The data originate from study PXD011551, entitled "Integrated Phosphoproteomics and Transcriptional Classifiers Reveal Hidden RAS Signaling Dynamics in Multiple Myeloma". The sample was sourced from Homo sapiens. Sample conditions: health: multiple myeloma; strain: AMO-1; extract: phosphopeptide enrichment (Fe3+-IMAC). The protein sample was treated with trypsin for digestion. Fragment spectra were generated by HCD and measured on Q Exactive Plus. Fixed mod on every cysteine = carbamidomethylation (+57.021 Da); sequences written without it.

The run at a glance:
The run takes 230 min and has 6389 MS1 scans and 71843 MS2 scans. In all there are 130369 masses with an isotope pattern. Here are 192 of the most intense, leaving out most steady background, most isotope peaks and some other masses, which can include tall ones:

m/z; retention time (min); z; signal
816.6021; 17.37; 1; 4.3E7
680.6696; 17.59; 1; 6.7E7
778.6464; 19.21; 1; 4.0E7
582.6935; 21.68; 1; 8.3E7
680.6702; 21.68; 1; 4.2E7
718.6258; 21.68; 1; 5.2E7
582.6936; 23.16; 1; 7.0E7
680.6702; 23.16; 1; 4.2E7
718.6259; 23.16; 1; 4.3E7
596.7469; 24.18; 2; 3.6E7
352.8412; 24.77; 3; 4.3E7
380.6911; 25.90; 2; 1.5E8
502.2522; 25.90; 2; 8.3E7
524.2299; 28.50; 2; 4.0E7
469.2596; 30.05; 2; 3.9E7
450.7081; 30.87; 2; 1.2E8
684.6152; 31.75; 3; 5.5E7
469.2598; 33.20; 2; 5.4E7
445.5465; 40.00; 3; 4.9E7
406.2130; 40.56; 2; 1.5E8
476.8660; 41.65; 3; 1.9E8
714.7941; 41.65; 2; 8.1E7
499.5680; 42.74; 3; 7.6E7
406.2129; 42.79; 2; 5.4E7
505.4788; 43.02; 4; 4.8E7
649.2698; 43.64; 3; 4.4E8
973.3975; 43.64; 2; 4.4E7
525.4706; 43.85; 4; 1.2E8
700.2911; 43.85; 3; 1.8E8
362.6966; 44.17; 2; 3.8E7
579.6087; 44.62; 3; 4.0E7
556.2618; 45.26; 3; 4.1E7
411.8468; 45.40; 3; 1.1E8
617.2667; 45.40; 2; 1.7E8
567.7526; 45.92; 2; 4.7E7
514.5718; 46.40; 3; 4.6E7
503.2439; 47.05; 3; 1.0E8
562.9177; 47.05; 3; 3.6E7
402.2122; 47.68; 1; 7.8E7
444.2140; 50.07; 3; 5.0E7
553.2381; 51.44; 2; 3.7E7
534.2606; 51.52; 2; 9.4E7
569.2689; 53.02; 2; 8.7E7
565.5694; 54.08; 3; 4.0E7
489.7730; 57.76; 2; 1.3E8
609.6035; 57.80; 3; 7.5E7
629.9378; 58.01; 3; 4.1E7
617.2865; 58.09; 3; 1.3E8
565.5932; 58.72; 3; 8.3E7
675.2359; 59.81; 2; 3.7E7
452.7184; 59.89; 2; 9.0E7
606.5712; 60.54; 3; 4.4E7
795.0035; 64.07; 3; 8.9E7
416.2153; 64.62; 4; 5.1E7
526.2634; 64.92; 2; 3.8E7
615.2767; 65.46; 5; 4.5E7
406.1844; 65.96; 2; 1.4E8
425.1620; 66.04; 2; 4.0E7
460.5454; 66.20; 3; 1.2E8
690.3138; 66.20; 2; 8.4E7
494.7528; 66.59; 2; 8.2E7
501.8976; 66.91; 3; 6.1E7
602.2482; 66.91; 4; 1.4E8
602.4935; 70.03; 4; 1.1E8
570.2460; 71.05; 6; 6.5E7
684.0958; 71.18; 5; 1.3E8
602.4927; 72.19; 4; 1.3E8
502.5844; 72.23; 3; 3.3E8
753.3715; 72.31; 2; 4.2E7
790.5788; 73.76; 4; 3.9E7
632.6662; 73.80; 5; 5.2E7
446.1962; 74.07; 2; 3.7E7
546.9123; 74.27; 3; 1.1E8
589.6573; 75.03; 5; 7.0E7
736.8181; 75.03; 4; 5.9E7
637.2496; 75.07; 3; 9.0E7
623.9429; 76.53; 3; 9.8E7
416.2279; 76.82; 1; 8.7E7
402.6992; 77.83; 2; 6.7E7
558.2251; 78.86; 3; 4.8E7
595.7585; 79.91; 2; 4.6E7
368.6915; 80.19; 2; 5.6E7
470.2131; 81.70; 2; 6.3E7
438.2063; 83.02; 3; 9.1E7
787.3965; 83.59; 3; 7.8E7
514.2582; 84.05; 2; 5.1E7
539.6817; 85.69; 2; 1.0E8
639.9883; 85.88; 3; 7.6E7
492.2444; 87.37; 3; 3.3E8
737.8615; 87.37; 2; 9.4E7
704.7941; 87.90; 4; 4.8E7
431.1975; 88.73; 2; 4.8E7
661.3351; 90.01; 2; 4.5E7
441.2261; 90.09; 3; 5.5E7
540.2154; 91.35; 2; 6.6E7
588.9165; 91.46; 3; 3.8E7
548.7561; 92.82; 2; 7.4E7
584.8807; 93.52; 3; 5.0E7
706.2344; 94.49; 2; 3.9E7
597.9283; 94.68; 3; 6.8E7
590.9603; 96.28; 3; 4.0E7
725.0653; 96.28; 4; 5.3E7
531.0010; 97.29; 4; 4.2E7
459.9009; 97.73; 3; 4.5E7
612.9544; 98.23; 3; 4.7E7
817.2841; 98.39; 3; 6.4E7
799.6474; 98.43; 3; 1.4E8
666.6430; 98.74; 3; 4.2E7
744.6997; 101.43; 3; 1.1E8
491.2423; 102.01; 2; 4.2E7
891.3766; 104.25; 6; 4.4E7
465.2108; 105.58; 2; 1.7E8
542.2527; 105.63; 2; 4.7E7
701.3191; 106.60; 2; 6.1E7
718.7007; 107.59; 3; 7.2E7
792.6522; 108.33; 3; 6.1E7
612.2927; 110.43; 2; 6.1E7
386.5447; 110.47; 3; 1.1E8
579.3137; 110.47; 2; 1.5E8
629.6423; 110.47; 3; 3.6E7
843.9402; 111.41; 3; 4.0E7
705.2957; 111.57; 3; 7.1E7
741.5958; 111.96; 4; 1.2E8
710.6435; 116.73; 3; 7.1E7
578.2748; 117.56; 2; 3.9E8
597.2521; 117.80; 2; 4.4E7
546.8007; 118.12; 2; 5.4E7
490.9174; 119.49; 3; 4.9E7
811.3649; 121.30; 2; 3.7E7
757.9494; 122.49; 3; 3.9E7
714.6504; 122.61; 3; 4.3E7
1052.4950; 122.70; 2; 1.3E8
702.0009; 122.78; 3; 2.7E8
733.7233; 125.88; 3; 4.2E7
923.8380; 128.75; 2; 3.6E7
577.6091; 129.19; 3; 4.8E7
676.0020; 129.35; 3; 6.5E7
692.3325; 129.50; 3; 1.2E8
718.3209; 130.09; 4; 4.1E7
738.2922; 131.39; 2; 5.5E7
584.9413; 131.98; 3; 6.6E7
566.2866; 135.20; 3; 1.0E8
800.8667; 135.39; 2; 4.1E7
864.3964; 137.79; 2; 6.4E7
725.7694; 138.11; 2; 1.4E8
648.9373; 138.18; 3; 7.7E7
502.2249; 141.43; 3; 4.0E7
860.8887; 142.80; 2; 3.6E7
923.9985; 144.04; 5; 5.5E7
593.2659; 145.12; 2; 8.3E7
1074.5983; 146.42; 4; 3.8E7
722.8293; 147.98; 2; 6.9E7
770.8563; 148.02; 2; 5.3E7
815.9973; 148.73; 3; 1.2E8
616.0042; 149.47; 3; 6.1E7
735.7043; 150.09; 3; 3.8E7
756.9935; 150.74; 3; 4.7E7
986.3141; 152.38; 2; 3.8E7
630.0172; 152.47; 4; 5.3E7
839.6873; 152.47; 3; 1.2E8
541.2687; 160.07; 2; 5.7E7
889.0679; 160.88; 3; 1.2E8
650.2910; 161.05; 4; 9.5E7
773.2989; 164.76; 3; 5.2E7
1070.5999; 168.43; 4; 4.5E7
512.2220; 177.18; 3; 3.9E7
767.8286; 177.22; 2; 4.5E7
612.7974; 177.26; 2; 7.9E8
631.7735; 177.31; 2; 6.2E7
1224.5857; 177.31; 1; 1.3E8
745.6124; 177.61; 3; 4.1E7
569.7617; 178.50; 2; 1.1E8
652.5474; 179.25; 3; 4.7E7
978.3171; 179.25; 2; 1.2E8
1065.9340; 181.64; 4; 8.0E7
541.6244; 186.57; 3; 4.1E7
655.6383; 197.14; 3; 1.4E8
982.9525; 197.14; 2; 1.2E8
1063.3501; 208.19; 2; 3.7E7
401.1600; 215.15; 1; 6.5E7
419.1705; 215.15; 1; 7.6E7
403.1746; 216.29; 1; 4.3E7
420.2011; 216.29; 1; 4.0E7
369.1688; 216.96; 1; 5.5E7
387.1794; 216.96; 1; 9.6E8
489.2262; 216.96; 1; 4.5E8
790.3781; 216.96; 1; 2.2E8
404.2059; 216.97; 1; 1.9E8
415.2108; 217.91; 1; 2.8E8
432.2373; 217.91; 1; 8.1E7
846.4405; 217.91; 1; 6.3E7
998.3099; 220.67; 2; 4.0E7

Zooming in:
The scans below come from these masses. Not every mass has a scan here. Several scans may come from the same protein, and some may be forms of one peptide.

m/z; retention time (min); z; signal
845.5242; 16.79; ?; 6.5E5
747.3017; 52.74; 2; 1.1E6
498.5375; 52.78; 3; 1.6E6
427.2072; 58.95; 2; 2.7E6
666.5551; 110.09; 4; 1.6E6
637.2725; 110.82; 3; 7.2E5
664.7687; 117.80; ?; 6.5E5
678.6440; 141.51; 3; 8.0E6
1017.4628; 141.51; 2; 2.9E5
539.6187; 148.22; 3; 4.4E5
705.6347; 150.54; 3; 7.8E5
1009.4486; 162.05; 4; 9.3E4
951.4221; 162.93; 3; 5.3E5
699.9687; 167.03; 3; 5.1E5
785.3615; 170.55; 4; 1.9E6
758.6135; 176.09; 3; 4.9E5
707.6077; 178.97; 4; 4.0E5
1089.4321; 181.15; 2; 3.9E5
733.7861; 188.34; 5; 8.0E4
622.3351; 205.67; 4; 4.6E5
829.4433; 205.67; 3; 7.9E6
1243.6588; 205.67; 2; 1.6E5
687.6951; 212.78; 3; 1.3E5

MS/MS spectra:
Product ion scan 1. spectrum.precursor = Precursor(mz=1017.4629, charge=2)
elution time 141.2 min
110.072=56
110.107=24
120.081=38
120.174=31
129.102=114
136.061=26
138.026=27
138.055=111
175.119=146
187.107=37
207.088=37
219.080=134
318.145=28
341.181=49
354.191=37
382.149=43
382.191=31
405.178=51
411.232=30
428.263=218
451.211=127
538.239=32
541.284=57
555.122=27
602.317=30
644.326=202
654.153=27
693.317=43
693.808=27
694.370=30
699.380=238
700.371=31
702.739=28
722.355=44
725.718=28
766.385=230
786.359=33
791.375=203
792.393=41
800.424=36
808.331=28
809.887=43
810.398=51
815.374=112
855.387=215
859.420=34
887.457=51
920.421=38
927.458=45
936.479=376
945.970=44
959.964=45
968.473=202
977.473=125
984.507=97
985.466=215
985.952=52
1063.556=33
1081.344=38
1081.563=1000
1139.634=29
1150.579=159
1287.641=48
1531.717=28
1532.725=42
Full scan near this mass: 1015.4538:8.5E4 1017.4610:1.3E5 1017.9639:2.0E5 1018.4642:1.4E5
First choice: AM(+15.99)VSPFHS(+79.97)PPSTPSSPGVR
Conf.: very high
Lower-ranked matches: none in contention
Peak assignments:
110.072  immonium H
120.081  immonium F
175.119  y1
187.107  VS internal
219.080  b2
318.145  b3
341.181  b4-CH4SO
405.178  b4
411.232  y4-NH3
428.263  y4
541.284  y11²⁺
644.326  y13-H3PO4²⁺
693.317  y13²⁺
699.380  y7
766.385  y15-H3PO4²⁺
786.359  b7
800.424  y8
815.374  y15²⁺
855.387  b8-H3PO4
887.457  y9
968.473  p-H3PO4²⁺
984.507  y10
985.466  p-CH4SO²⁺
1063.556  y11-H2O
1081.563  y11
1150.579  y12-H3PO4
1287.641  y13-H3PO4

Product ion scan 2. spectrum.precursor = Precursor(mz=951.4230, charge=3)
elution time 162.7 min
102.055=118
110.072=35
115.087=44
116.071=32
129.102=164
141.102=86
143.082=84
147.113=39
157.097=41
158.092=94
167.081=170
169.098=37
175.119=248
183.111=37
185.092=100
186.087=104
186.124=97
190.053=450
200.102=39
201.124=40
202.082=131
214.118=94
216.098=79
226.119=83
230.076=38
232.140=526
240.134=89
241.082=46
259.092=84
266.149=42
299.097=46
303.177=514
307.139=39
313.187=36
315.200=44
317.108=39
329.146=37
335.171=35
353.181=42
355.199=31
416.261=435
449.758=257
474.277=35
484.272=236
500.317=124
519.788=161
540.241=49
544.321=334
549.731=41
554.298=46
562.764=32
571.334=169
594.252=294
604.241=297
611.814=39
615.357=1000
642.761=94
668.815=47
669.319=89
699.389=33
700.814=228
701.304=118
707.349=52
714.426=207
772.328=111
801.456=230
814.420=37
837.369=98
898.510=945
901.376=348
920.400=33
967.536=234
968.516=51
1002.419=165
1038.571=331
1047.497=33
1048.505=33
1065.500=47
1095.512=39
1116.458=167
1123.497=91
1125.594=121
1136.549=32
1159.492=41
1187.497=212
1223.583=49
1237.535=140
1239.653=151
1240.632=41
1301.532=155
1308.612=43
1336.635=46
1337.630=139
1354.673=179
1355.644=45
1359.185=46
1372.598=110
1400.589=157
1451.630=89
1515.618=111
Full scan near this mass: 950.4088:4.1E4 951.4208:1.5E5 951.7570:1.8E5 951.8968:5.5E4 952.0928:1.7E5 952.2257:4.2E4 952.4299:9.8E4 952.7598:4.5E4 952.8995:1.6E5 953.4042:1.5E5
First choice: (+42.01)-M(+15.99)EERPAETNANVDNSAS(+79.97)PSVAQLAGR
Conf.: very high
Lower-ranked matches: none in contention
Peak assignments:
102.055  immonium E
141.102  PA-CO internal
157.097  PS-CO internal
158.092  y1-NH3
167.081  PS-H2O internal
169.098  PA internal
175.119  y1
185.092  PS internal
186.087  NA internal
186.124  NV-CO internal
190.053  b1
200.102  AQ internal
202.082  NS internal
214.118  NV internal
216.098  TN internal
230.076  DN internal
232.140  y2
241.082  EE-H2O internal
259.092  EE internal
299.097  DNS-H2O internal
303.177  y3
313.187  AQL internal
317.108  DNS internal
329.146  NVD internal
355.199  PSVA internal
416.261  y4
449.758  y9²⁺
484.272  y10-H3PO4²⁺
519.788  y11-H3PO4²⁺
540.241  b4-CH4SO
544.321  y5
549.731  b9-H2O²⁺
594.252  b10²⁺
604.241  b4
615.357  y6
642.761  b11-NH3²⁺
669.319  y13²⁺
700.814  b12²⁺
714.426  y7
772.328  b6
801.456  y8
837.369  b7-CH4SO
898.510  y9
901.376  b7
967.536  y10-H3PO4
1002.419  b8
1038.571  y11-H3PO4
1047.497  y10-H2O
1048.505  y10-H2O isotope
1065.500  y10
1116.458  b9
1123.497  b10-CH4SO
1125.594  y12-H3PO4
1136.549  y11
1187.497  b10
1223.583  y12
1239.653  y13-H3PO4
1301.532  b11
1337.630  y13
1354.673  y14-H3PO4
1451.630  b13-CH4SO
1515.618  b13

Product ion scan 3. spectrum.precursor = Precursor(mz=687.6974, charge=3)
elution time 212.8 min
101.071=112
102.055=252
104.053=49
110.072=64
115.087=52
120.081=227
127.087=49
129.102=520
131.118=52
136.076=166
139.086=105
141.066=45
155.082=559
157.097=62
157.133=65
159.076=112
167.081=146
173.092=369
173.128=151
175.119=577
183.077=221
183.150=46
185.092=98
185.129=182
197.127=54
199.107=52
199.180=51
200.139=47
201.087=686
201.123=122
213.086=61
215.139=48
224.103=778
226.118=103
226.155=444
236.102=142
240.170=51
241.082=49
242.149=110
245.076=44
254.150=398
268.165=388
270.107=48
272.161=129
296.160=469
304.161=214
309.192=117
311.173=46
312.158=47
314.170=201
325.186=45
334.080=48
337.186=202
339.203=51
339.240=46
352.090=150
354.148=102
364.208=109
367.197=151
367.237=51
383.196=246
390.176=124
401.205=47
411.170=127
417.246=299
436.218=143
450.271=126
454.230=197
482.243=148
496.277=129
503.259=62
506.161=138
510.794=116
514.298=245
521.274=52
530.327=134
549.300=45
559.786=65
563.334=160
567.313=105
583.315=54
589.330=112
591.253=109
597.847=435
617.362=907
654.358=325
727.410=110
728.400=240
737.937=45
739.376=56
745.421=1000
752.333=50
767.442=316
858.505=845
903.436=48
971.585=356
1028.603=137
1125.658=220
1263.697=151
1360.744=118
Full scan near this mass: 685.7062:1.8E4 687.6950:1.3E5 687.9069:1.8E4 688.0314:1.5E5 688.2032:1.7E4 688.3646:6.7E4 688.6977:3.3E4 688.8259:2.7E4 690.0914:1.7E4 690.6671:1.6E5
First choice: EALASLPSS(+79.97)PGLLQSLLER
Conf.: moderate
Lower-ranked matches: none in contention
Peak assignments:
101.071  immonium Q
102.055  a1
127.087  PG-CO internal
141.066  AS-H2O internal
155.082  PG internal
157.097  PS-CO internal
157.133  AL-CO internal
159.076  AS internal
167.081  PS-H2O internal
173.092  a2
173.128  SL-CO internal
175.119  y1
183.077  b2-H2O
185.092  PS internal
185.129  AL internal
201.087  b2
201.123  SL internal
242.149  LQ internal
254.150  LAS-H2O internal
268.165  PGL internal
272.161  LAS internal
296.160  b3-H2O
304.161  y2
314.170  b3
334.080  PSS(+79.97)-H2O internal
352.090  PSS(+79.97) internal
364.208  y6-H2O²⁺
367.197  b4-H2O
417.246  y3
454.230  b5-H2O
506.161  PSS(+79.97)PG internal
530.327  y4
563.334  y10²⁺
567.313  b6-H2O
597.847  y11-H3PO4²⁺
617.362  y5
727.410  y6-H2O
728.400  y6-NH3
745.421  y6
858.505  y7
971.585  y8
1028.603  y9
1125.658  y10

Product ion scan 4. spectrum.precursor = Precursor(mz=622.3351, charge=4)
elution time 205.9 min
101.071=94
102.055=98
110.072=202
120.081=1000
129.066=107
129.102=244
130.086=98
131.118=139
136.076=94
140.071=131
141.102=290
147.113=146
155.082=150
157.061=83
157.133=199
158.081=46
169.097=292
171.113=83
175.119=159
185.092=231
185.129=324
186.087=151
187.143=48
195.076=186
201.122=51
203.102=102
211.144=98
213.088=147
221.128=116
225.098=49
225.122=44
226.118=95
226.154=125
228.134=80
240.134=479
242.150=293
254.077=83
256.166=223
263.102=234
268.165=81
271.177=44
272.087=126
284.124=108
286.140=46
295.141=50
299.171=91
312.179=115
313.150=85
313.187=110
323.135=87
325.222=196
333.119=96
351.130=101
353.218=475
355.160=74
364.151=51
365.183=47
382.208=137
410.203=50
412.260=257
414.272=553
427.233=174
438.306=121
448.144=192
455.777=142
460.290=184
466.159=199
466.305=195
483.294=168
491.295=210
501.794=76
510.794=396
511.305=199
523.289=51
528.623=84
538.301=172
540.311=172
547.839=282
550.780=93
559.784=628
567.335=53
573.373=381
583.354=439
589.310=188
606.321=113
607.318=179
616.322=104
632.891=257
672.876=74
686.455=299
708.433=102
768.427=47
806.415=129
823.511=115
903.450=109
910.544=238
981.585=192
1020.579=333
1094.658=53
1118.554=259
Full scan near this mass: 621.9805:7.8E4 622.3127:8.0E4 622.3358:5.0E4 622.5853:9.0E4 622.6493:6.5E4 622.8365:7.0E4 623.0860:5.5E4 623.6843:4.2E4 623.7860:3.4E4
First choice: LQANLTFDPAALLPGASPKS(+79.97)PGLK
Conf.: very high
Lower-ranked matches: none in contention
Peak assignments:
101.071  immonium Q
120.081  immonium F
129.102  y1-H2O
130.086  y1-NH3
147.113  y1
225.122  b2-NH3
226.118  PGA internal
240.134  PAA internal
242.150  b2
256.166  AAL internal
268.165  LPG internal
284.124  DPA internal
299.171  ANL internal
313.150  PGAS internal
313.187  b3
353.218  PAAL internal
355.160  DPAA internal
364.151  TFD internal
410.203  b4-NH3
414.272  y4
427.233  b4
466.305  PAALL internal
483.294  y5-H3PO4
510.794  y11-H3PO4²⁺
523.289  b5-NH3
528.623  y16³⁺
538.301  PGASPK internal
540.311  b5
550.780  y11-H2O²⁺
559.784  y11²⁺
567.335  y12-H3PO4²⁺
607.318  y12-H2O²⁺
616.322  y12²⁺
672.876  y13²⁺
708.433  y7-H3PO4
806.415  y7
903.450  b8
1020.579  y11-H3PO4
1118.554  y11

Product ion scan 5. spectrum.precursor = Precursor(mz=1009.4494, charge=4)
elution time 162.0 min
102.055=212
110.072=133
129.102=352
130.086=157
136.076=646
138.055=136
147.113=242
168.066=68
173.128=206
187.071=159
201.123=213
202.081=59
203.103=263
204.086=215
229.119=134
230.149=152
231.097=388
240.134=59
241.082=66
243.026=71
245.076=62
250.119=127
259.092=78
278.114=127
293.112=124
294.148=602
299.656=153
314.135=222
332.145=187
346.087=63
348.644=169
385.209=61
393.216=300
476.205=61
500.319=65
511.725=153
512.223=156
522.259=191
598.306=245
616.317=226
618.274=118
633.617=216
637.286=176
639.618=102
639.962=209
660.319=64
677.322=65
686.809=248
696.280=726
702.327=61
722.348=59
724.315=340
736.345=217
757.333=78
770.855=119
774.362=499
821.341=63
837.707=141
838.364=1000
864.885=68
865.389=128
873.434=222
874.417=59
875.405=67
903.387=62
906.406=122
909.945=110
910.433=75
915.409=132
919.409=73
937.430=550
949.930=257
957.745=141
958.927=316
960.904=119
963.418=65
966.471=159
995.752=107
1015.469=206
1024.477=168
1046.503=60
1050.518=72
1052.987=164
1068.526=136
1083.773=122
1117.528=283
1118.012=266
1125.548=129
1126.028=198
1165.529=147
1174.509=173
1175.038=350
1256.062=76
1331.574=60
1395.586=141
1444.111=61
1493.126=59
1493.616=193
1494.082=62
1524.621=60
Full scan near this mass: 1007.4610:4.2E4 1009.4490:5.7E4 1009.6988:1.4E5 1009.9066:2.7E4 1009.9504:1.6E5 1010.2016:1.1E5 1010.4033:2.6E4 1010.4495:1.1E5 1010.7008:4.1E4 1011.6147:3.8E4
First choice: RRTS(+79.97)DPSAAVNHVSSTTSLGENYEDDDLVNSDEVM(+15.99)K
Conf.: low
Lower-ranked matches: RRT(+79.97)SDPSAAVNHVSSTTSLGENYEDDDLVNSDEVM(+15.99)K (low)
Too few site-determining ions to place the modification firmly.
Peak assignments under the best match:
102.055  immonium E
110.072  immonium H
129.102  y1-H2O
130.086  y1-NH3
136.076  immonium Y
147.113  y1
173.128  SL-CO internal
187.071  GE internal
201.123  SL internal
202.081  NS internal
203.103  TT internal
229.119  DL internal
230.149  y2-CH4SO
245.076  ED internal
250.119  NY-CO internal
278.114  NY internal
293.112  YE internal
294.148  y2
299.656  b5-H3PO4²⁺
346.087  DDD internal
348.644  b5²⁺
393.216  y3
476.205  b8²⁺
511.725  b9²⁺
512.223  b9²⁺ isotope
522.259  y4
598.306  b5-H3PO4
618.274  b11²⁺
637.286  y5
660.319  y6-CH4SO
686.809  b12²⁺
696.280  b5
702.327  b20³⁺
724.315  y6
736.345  b13²⁺
770.855  b14-H2O²⁺
774.362  y7-CH4SO
821.341  y7-NH3
837.707  b23³⁺
838.364  y7
864.885  b16-H2O²⁺
865.389  b16-NH3²⁺
873.434  y8-CH4SO
915.409  b17-H2O²⁺
919.409  y8-H2O
937.430  y8
958.927  b18-H2O²⁺
995.752  b27³⁺
1015.469  b19-H2O²⁺
1024.477  b19²⁺
1050.518  y9
1052.987  b20²⁺
1068.526  b21-H3PO4²⁺
1117.528  b21²⁺
1125.548  b22-H3PO4²⁺
1165.529  y10
1256.062  b23²⁺
1395.586  y12
1444.111  b27-H3PO4²⁺
1493.126  b27²⁺
1493.616  b27²⁺ isotope
1524.621  y13

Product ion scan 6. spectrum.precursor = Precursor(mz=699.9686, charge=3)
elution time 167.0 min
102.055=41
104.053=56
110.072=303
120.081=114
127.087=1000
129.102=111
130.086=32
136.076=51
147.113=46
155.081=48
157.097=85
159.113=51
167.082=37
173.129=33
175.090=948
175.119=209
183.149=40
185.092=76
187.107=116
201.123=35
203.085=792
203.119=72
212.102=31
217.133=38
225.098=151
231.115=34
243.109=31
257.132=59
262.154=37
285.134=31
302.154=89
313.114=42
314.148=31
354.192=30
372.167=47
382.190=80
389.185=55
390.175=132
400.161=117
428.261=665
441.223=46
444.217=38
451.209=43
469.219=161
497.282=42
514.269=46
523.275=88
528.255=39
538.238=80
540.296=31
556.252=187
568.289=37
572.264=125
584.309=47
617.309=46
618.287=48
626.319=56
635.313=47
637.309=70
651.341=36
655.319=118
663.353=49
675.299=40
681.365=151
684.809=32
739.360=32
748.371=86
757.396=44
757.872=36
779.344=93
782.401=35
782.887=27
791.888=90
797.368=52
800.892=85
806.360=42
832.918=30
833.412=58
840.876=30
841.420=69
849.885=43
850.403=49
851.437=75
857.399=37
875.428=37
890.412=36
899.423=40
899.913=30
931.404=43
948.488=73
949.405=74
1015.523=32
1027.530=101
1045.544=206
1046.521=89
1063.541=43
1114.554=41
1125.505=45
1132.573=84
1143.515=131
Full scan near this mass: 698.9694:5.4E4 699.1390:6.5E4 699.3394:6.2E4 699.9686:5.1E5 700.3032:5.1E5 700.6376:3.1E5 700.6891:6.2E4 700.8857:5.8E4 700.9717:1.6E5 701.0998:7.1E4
First choice: AMVSPFHSPPS(+79.97)TPSS(+79.97)PGVR
Conf.: low
Lower-ranked matches: AMVSPFHSPPST(+79.97)PSS(+79.97)PGVR (low)
Too few site-determining ions to place the modification firmly.
Peak assignments under the best match:
104.053  immonium M
110.072  immonium H
120.081  immonium F
127.087  PG-CO internal
129.102  GV-CO internal
155.081  PG internal
157.097  GV internal
159.113  VS-CO internal
167.082  SP-H2O internal
175.090  a2
175.119  y1
185.092  SP internal
187.107  VS internal
203.085  b2
203.119  MV-CO internal
225.098  HS internal
231.115  MV internal
285.134  FH internal
302.154  b3
372.167  FHS internal
382.190  PFH internal
389.185  b4
390.175  y7²⁺
428.261  y4
469.219  SPFH internal
497.282  y5-H3PO4
572.264  y11-H3PO4²⁺
584.309  y6-H3PO4
681.365  y7-H3PO4
779.344  y7
849.885  y16-H3PO4²⁺
857.399  b8
899.423  y17-H3PO4²⁺
949.405  y9-H3PO4
1143.515  y11-H3PO4

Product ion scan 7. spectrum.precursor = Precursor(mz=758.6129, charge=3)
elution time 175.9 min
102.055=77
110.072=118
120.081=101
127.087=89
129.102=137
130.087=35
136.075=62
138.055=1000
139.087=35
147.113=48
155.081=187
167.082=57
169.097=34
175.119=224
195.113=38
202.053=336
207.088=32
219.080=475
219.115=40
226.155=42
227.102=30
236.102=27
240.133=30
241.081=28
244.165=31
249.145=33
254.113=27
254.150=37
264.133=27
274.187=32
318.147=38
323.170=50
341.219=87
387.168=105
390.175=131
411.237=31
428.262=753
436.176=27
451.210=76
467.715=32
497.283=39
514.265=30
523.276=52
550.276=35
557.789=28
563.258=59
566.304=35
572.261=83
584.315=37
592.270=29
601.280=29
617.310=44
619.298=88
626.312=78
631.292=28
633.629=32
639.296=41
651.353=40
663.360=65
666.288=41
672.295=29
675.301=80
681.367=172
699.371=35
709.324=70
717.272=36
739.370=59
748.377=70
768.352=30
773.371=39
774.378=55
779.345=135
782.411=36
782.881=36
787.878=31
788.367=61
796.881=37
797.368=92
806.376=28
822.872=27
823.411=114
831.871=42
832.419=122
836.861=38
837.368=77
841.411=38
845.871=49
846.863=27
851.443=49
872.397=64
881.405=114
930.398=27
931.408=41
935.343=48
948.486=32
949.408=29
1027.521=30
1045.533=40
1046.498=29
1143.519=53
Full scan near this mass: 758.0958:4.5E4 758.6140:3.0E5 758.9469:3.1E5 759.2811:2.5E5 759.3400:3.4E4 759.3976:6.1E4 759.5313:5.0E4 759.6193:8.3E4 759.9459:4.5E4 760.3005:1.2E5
Compared with scan 1, this peptide measures about 239.91 Da heavier. Shared peaks include that scan's b2, b3, y1 and y4.
First choice: AM(+15.99)VS(+79.97)PFHS(+79.97)PPS(+79.97)TPSS(+79.97)PGVR
Conf.: moderate
Lower-ranked matches: AM(+15.99)VS(+79.97)PFHS(+79.97)PPST(+79.97)PSS(+79.97)PGVR (very low)
Too few site-determining ions to place the modification firmly.
Peak assignments under the best match:
110.072  immonium H
120.081  immonium F
155.081  b2-CH4SO
175.119  y1
219.080  b2
249.145  y5-H3PO4²⁺
254.150  b3-CH4SO
274.187  y2
318.147  b3
387.168  b4-H3PO4
390.175  y7²⁺
411.237  y4-NH3
428.262  y4
497.283  y5-H3PO4
572.261  y11-H3PO4²⁺
584.315  y6-H3PO4
631.292  b6-H3PO4
681.367  y7-H3PO4
768.352  b7-H3PO4
779.345  y7
782.411  y8-H3PO4
935.343  b8-H3PO4
949.408  y9-H3PO4
1143.519  y11-H3PO4

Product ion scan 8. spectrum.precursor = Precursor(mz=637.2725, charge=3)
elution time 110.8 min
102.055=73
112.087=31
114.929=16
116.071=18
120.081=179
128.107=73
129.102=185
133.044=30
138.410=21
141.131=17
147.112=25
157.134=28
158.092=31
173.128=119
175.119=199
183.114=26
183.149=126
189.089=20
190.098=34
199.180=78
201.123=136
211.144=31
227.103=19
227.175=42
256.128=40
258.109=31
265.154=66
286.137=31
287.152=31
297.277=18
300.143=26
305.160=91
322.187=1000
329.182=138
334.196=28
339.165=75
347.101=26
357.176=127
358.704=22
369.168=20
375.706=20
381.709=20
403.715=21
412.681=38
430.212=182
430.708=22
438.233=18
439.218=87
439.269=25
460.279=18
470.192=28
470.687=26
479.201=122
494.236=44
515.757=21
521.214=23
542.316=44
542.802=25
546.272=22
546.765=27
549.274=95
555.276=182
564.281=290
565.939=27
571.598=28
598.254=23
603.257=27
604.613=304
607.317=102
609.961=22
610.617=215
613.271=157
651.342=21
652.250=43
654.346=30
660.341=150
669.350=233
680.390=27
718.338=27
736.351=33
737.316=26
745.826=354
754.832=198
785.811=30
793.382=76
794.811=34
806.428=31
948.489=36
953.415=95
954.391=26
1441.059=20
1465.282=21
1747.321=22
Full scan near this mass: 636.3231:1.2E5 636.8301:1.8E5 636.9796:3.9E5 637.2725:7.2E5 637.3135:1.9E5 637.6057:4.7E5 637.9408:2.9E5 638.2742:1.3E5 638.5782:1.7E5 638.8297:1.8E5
First choice: FRRS(+79.97)QSDCGELGDFR
Conf.: high
Lower-ranked matches: none in contention
Peak assignments:
102.055  immonium E
112.087  immonium R-NH3
120.081  immonium F
133.044  immonium C(cam)
158.092  y1-NH3
175.119  y1
265.154  b4-H3PO4²⁺
287.152  b2-NH3
305.160  y2-NH3
322.187  y2
329.182  b5-H3PO4²⁺
347.101  CGE internal
357.176  GELG internal
369.168  b5-H2O²⁺
412.681  b6-H2O²⁺
430.212  b7-H3PO4²⁺
460.279  b3
470.192  b7-H2O²⁺
470.687  b7-NH3²⁺
479.201  b7²⁺
494.236  y4
603.257  b10-H3PO4²⁺
604.613  p-H3PO4³⁺
607.317  y5
652.250  b10²⁺
737.316  b5-H2O
745.826  b13-H3PO4²⁺
754.832  y13-H3PO4²⁺
785.811  b13-H2O²⁺
793.382  y7
794.811  b13²⁺
953.415  y8

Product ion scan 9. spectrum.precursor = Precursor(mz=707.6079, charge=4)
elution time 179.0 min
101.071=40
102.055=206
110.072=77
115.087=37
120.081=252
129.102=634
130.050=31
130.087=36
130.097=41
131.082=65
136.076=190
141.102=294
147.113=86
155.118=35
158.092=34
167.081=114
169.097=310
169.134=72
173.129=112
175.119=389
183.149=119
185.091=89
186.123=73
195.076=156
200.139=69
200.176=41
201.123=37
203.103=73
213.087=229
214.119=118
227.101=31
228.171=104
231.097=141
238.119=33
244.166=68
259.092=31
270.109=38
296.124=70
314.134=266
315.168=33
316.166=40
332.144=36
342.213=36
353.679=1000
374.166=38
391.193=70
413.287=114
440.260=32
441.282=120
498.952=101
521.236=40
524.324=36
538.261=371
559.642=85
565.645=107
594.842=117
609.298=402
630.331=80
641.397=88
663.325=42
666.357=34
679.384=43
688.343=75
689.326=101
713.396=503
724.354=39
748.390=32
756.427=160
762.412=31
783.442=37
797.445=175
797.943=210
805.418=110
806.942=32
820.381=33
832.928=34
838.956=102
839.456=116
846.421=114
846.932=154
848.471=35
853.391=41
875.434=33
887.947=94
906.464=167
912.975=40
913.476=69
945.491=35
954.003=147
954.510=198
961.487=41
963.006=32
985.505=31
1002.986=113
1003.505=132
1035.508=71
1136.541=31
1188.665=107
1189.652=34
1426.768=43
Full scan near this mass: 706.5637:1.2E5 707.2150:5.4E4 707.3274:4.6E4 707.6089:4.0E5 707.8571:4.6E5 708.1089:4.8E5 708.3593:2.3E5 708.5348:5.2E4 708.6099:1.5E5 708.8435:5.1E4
First choice: KVNVTVDYIRPAS(+79.97)PATETVPAFSER
Conf.: very high
Lower-ranked matches: none in contention
Peak assignments:
102.055  immonium E
120.081  immonium F
136.076  immonium Y
141.102  PA-CO internal
158.092  y1-NH3
169.097  PA internal
173.129  VT-CO internal
175.119  y1
186.123  VN-CO internal
200.176  a2
201.123  VT internal
203.103  TE-CO internal
213.087  TE-H2O internal
214.119  VN internal
228.171  b2
231.097  TE internal
314.134  TET-H2O internal
315.168  NVT internal
316.166  PAF internal
332.144  TET internal
342.213  b3
353.679  y6²⁺
374.166  y3-NH3
391.193  y3
413.287  a4
441.282  b4
521.236  y4-NH3
524.324  b5-H2O
538.261  y4
594.842  b10²⁺
609.298  y5
641.397  b6
688.343  y6-H2O
689.326  y6-NH3
713.396  b13-H3PO4²⁺
756.427  b7
797.445  b15-H3PO4²⁺
797.943  b15-H3PO4²⁺ isotope
805.418  y7
820.381  y15²⁺
846.421  b15²⁺
887.947  b16-H2O²⁺
906.464  y8
963.006  b18-H3PO4²⁺
1002.986  b18-H2O²⁺
1035.508  y9
1136.541  y10
1188.665  b10

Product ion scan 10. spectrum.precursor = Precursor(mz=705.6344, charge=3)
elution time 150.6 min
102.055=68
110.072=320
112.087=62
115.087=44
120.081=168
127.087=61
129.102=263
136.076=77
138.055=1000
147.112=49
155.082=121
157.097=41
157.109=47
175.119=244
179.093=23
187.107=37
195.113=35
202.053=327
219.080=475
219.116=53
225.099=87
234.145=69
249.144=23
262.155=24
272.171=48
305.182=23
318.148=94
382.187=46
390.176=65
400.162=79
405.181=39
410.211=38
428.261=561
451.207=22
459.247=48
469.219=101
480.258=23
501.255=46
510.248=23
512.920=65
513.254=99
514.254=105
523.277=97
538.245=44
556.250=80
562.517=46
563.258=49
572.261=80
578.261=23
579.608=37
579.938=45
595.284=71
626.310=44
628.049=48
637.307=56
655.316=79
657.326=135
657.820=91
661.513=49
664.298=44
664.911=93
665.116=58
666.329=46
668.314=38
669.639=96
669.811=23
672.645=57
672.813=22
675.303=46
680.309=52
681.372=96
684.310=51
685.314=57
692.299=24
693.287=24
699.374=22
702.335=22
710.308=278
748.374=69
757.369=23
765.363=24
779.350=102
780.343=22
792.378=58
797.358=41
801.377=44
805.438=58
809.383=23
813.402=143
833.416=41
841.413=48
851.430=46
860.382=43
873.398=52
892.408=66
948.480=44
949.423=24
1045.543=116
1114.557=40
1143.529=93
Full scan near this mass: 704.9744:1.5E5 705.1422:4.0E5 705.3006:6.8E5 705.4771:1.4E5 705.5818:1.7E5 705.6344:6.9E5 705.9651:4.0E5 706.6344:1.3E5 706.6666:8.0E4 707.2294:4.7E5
First choice: AM(+15.99)VSPFHSPPST(+79.97)PSS(+79.97)PGVR as its M+1 isotope
Conf.: low
Lower-ranked matches: AM(+15.99)VSPFHSPPS(+79.97)TPSS(+79.97)PGVR as its M+1 isotope (very low); AM(+15.99)VSPFHSPPST(+79.97)PS(+79.97)SPGVR as its M+1 isotope (very low)
Too few site-determining ions to place the modification firmly.
Peak assignments under the best match:
110.072  immonium H
112.087  immonium R-NH3
120.081  immonium F
155.082  b2-CH4SO
157.109  y1-H2O
175.119  y1
219.080  b2
249.144  y5-H3PO4²⁺
318.148  b3
382.187  PFH internal
390.176  y7²⁺
405.181  b4
428.261  y4
469.219  SPFH internal
572.261  y11-H3PO4²⁺
672.645  p-H3PO4³⁺
681.372  y7-H3PO4
684.310  y13-H3PO4²⁺
779.350  y7
873.398  b8
1143.529  y11-H3PO4

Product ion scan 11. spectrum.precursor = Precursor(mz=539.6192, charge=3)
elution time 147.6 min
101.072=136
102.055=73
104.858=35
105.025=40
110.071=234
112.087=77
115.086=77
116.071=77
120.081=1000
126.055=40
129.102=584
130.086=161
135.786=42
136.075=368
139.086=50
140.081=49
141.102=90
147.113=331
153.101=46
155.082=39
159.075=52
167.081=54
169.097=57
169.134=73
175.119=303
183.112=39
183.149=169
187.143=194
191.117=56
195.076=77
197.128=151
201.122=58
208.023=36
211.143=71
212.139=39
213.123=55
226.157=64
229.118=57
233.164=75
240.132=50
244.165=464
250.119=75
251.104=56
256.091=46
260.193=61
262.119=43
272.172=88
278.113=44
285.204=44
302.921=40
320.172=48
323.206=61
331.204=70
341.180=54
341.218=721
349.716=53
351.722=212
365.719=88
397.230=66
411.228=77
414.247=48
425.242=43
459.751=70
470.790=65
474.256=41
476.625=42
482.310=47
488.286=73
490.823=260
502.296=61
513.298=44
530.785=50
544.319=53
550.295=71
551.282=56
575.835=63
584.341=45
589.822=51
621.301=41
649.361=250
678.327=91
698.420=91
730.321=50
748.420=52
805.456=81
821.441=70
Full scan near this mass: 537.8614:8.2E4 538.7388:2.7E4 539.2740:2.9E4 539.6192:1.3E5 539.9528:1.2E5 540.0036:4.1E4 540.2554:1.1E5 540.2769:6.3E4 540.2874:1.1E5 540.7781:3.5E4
First choice: RKPPCS(+79.97)LPLFPPK
Conf.: very high
Lower-ranked matches: none in contention
Peak assignments:
112.087  immonium R-NH3
120.081  immonium F
129.102  y1-H2O
130.086  y1-NH3
147.113  y1
244.165  y2
285.204  b2
320.172  b5²⁺
323.206  y3-H2O
341.218  y3
349.716  y6²⁺
411.228  b7-H3PO4²⁺
459.751  b8-H3PO4²⁺
488.286  y4
584.341  y5-NH3
589.822  b10-H3PO4²⁺
698.420  y6
821.441  b7-H3PO4

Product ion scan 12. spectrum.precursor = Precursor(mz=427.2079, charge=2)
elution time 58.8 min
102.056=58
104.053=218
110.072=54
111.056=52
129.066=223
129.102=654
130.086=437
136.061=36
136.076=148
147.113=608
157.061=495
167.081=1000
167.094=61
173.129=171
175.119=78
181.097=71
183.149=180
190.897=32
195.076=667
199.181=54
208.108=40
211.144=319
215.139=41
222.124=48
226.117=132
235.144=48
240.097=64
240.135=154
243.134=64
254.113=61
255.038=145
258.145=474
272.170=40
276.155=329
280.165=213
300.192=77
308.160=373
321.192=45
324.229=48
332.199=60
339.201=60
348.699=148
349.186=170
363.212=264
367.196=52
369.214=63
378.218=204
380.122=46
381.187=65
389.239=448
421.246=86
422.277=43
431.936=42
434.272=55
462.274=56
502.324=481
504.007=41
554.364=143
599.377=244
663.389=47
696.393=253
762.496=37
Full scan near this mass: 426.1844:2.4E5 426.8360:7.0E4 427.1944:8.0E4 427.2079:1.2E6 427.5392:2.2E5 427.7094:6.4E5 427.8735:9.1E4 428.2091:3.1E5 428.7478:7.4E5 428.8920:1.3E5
First choice: SS(+79.97)PLIEK
Conf.: low
Lower-ranked matches: S(+79.97)SPLIEK (low)
Too few site-determining ions to place the modification firmly.
Peak assignments under the best match:
102.056  immonium E
129.102  y1-H2O
130.086  y1-NH3
147.113  y1
157.061  b2-H3PO4
254.113  b3-H3PO4
255.038  b2
258.145  y2-H2O
276.155  y2
300.192  y5²⁺
324.229  PLI internal
367.196  b4-H3PO4
378.218  p-H3PO4²⁺
389.239  y3
502.324  y4
599.377  y5

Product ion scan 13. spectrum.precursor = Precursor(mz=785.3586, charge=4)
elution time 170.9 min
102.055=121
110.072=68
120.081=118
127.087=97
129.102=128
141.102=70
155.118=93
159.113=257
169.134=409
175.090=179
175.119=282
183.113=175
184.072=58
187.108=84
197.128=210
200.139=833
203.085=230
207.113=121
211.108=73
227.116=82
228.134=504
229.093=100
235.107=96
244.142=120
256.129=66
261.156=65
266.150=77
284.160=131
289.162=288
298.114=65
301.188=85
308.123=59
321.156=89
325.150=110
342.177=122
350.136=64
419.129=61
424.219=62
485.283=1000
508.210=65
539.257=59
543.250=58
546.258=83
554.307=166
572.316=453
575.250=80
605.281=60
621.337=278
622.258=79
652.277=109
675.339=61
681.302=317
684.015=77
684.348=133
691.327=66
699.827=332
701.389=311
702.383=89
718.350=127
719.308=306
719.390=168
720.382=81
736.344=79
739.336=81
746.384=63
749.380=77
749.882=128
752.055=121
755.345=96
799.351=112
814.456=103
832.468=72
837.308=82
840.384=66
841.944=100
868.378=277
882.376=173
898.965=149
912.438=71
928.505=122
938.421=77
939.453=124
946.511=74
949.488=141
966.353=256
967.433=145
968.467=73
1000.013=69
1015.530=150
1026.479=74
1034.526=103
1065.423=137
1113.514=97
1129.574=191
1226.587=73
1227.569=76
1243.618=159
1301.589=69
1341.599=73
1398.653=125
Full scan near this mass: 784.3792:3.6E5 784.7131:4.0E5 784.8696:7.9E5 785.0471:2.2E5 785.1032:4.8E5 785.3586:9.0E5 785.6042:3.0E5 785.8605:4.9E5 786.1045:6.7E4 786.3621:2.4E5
First choice: SRPS(+79.97)EAEEVPVSFDQPPEGSHLPCYNK as its M+2 isotope
Conf.: high
Lower-ranked matches: none in contention
Peak assignments:
102.055  immonium E
110.072  immonium H
120.081  immonium F
129.102  y1-H2O
227.116  b2-NH3
244.142  b2
261.156  y2
424.219  y3
539.257  b5-H3PO4
681.302  y5
691.327  y18³⁺
699.827  y12²⁺
739.336  b7-H3PO4
755.345  y13-NH3²⁺
837.308  b7
868.378  b8-H3PO4
938.421  y16²⁺
966.353  b8
967.433  b9-H3PO4
1065.423  b9
1301.589  y11
1398.653  y12

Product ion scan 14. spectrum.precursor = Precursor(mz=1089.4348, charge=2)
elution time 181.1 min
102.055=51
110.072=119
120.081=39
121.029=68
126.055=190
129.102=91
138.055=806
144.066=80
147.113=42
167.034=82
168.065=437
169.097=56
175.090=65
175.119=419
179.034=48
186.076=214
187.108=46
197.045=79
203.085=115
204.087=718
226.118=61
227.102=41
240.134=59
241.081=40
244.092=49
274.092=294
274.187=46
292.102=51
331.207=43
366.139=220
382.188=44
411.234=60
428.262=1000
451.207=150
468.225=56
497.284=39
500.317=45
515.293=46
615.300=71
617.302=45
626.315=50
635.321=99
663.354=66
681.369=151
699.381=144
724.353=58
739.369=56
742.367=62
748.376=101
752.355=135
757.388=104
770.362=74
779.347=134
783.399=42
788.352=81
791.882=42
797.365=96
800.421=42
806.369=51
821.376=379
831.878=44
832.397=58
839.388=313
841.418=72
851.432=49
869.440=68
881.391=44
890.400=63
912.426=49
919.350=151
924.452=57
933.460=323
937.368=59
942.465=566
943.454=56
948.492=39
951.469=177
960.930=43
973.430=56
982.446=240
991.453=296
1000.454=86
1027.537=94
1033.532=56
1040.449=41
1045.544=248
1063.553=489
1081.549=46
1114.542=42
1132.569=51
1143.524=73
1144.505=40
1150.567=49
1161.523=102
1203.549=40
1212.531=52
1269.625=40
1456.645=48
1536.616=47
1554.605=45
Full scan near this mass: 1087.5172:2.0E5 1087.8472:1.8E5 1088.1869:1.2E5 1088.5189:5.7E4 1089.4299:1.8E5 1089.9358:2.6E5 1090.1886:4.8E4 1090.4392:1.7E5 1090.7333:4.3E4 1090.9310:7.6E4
Against scan 1, this peptide measures about 143.94 Da heavier. Shared peaks include that scan's y1, y4, y7 and y8.
First choice: AMVS(+79.97)PFHS(+79.97)PPS(+79.97)TPSSPGVR
Conf.: moderate
Lower-ranked matches: none in contention
Peak assignments:
110.072  immonium H
120.081  immonium F
175.090  a2
175.119  y1
203.085  b2
274.187  y2
331.207  y3
382.188  PFH internal
411.234  y4-NH3
428.262  y4
468.225  b5-H3PO4
497.284  y5-H2O
515.293  y5
615.300  b6-H3PO4
681.369  y7-H2O
699.381  y7
752.355  b7-H3PO4
783.399  y8-NH3
800.421  y8
806.369  y15-H3PO4²⁺
869.440  y9-H3PO4
919.350  b8-H3PO4
1040.449  p-H3PO4²⁺
1063.553  y11-H3PO4
1143.524  y11-H2O
1144.505  y11-NH3
1161.523  y11

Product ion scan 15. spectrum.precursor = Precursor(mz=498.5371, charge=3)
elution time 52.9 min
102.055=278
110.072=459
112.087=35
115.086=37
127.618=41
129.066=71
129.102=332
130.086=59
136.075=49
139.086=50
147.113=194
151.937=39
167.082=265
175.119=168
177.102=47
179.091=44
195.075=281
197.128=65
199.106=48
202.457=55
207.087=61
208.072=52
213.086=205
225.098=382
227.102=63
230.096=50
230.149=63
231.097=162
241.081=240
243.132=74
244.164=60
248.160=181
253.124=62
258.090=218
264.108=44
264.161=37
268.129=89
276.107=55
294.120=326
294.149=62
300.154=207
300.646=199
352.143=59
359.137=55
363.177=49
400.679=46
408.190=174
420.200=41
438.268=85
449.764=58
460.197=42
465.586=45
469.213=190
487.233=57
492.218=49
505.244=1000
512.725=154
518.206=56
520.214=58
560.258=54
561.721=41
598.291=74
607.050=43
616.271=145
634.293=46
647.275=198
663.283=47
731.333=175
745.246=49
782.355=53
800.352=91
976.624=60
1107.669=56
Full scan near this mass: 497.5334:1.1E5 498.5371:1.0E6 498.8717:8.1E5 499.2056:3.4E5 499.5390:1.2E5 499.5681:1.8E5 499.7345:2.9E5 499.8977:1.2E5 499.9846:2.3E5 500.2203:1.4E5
First choice: EELSHS(+79.97)PEPCTK
Conf.: very high
Lower-ranked matches: none in contention
Peak assignments:
102.055  a1
110.072  immonium H
129.102  y1-H2O
130.086  y1-NH3
147.113  y1
199.106  PE-CO internal
207.087  SH-H2O internal
225.098  SH internal
227.102  PE internal
230.096  PC-CO internal
230.149  y2-H2O
231.097  a2
241.081  b2-H2O
243.132  EL internal
248.160  y2
253.124  y4²⁺
258.090  PC internal
359.137  PCT internal
400.679  y7-H3PO4²⁺
408.190  y3
469.213  y8-H3PO4²⁺
487.233  y4-H2O
505.244  y4
512.725  y9-H3PO4²⁺
518.206  y8²⁺
561.721  y9²⁺
616.271  y5-H2O
634.293  y5
731.333  y6
745.246  b6-H2O
800.352  y7-H3PO4

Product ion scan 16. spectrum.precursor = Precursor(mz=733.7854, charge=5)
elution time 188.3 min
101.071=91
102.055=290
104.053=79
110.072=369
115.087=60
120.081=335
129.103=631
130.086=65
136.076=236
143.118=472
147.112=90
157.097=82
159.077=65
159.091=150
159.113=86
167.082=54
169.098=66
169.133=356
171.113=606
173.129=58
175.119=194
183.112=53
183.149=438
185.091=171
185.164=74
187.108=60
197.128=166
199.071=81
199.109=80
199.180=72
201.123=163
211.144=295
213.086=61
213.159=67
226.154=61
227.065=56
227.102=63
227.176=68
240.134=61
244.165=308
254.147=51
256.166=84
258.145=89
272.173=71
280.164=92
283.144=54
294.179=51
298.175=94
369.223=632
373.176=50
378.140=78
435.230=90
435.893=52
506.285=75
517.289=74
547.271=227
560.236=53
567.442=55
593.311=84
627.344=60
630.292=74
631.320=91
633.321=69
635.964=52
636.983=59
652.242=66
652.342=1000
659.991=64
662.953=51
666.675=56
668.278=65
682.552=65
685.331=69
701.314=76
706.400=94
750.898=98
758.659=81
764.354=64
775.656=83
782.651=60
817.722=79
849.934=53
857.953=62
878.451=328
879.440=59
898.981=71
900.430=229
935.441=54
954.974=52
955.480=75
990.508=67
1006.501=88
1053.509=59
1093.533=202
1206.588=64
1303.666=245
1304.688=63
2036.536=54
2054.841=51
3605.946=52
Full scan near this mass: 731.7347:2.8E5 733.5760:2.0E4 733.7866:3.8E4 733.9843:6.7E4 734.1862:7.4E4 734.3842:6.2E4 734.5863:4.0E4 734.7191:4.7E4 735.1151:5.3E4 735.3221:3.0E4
First choice: VASPLSPTSLTHTSRPPAALT(+79.97)PVPLSQGDLSHPPR
Conf.: low
Lower-ranked matches: VASPLS(+79.97)PTSLTHTSRPPAALTPVPLSQGDLSHPPR (very low); VASPLSPTS(+79.97)LTHTSRPPAALTPVPLSQGDLSHPPR (very low)
Too few site-determining ions to place the modification firmly.
Peak assignments under the best match:
101.071  immonium Q
110.072  immonium H
143.118  a2
171.113  b2
175.119  y1
240.134  b3-H2O
256.166  AAL internal
258.145  b3
272.173  y2
280.164  SPL-H2O internal
294.179  PVP internal
298.175  SPL internal
369.223  y3
378.140  T(+79.97)PV internal
435.230  y12³⁺
506.285  y4
547.271  y10²⁺
593.311  y5
652.342  y12²⁺
706.400  y6
878.451  y8
1006.501  y9
1093.533  y10
1303.666  y12

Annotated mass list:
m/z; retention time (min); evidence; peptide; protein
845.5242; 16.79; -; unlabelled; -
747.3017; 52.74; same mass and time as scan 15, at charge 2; EELSHS(+79.97)PEPCTK; KDM5C
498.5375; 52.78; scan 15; EELSHS(+79.97)PEPCTK; KDM5C
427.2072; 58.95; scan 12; SS(+79.97)PLIEK (site uncertain); RCSD1 (or a close relative)
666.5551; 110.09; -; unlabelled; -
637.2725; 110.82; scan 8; FRRS(+79.97)QSDCGELGDFR; RCSD1
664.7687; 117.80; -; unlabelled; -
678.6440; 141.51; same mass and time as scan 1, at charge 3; AM(+15.99)VSPFHS(+79.97)PPSTPSSPGVR; RCSD1
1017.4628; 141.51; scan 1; AM(+15.99)VSPFHS(+79.97)PPSTPSSPGVR; RCSD1
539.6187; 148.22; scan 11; RKPPCS(+79.97)LPLFPPK; RCSD1
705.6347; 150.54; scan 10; AM(+15.99)VSPFHSPPST(+79.97)PSS(+79.97)PGVR as its M+1 isotope (site uncertain); RCSD1
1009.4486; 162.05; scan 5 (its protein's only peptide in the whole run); RRTS(+79.97)DPSAAVNHVSSTTSLGENYEDDDLVNSDEVM(+15.99)K (site uncertain); ATL2 (rests on one peptide)
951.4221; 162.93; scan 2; (+42.01)-M(+15.99)EERPAETNANVDNSAS(+79.97)PSVAQLAGR; RCSD1
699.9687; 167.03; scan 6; AMVSPFHSPPS(+79.97)TPSS(+79.97)PGVR (site uncertain); RCSD1
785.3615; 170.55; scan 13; SRPS(+79.97)EAEEVPVSFDQPPEGSHLPCYNK as its M+2 isotope; RCSD1
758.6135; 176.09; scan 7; AM(+15.99)VS(+79.97)PFHS(+79.97)PPS(+79.97)TPSS(+79.97)PGVR (site uncertain); RCSD1
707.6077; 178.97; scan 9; KVNVTVDYIRPAS(+79.97)PATETVPAFSER; SND1
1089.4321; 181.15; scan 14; AMVS(+79.97)PFHS(+79.97)PPS(+79.97)TPSSPGVR (uncertain); RCSD1, if the peptide is right
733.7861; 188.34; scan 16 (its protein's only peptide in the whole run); VASPLSPTSLTHTSRPPAALT(+79.97)PVPLSQGDLSHPPR (only a guess); PHF23, if the peptide is right (rests on one peptide)
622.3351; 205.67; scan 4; LQANLTFDPAALLPGASPKS(+79.97)PGLK; RCSD1
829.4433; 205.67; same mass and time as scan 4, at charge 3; LQANLTFDPAALLPGASPKS(+79.97)PGLK; RCSD1
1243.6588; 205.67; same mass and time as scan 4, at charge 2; LQANLTFDPAALLPGASPKS(+79.97)PGLK; RCSD1
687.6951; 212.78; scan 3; EALASLPSS(+79.97)PGLLQSLLER (uncertain); KDM5C, if the peptide is right

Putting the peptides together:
- Scans 1, 2, 4, 6, 7, 8, 10, 11, 12 and 13: 7 peptides of CapZ-interacting protein (RCSD1, Q6JBY9). These scans cover residues 1-26, 45-57, 82-158 and 174-188 of its 416 residues. 1 of the peptides could also come from a close relative. Scan 14 may belong here too.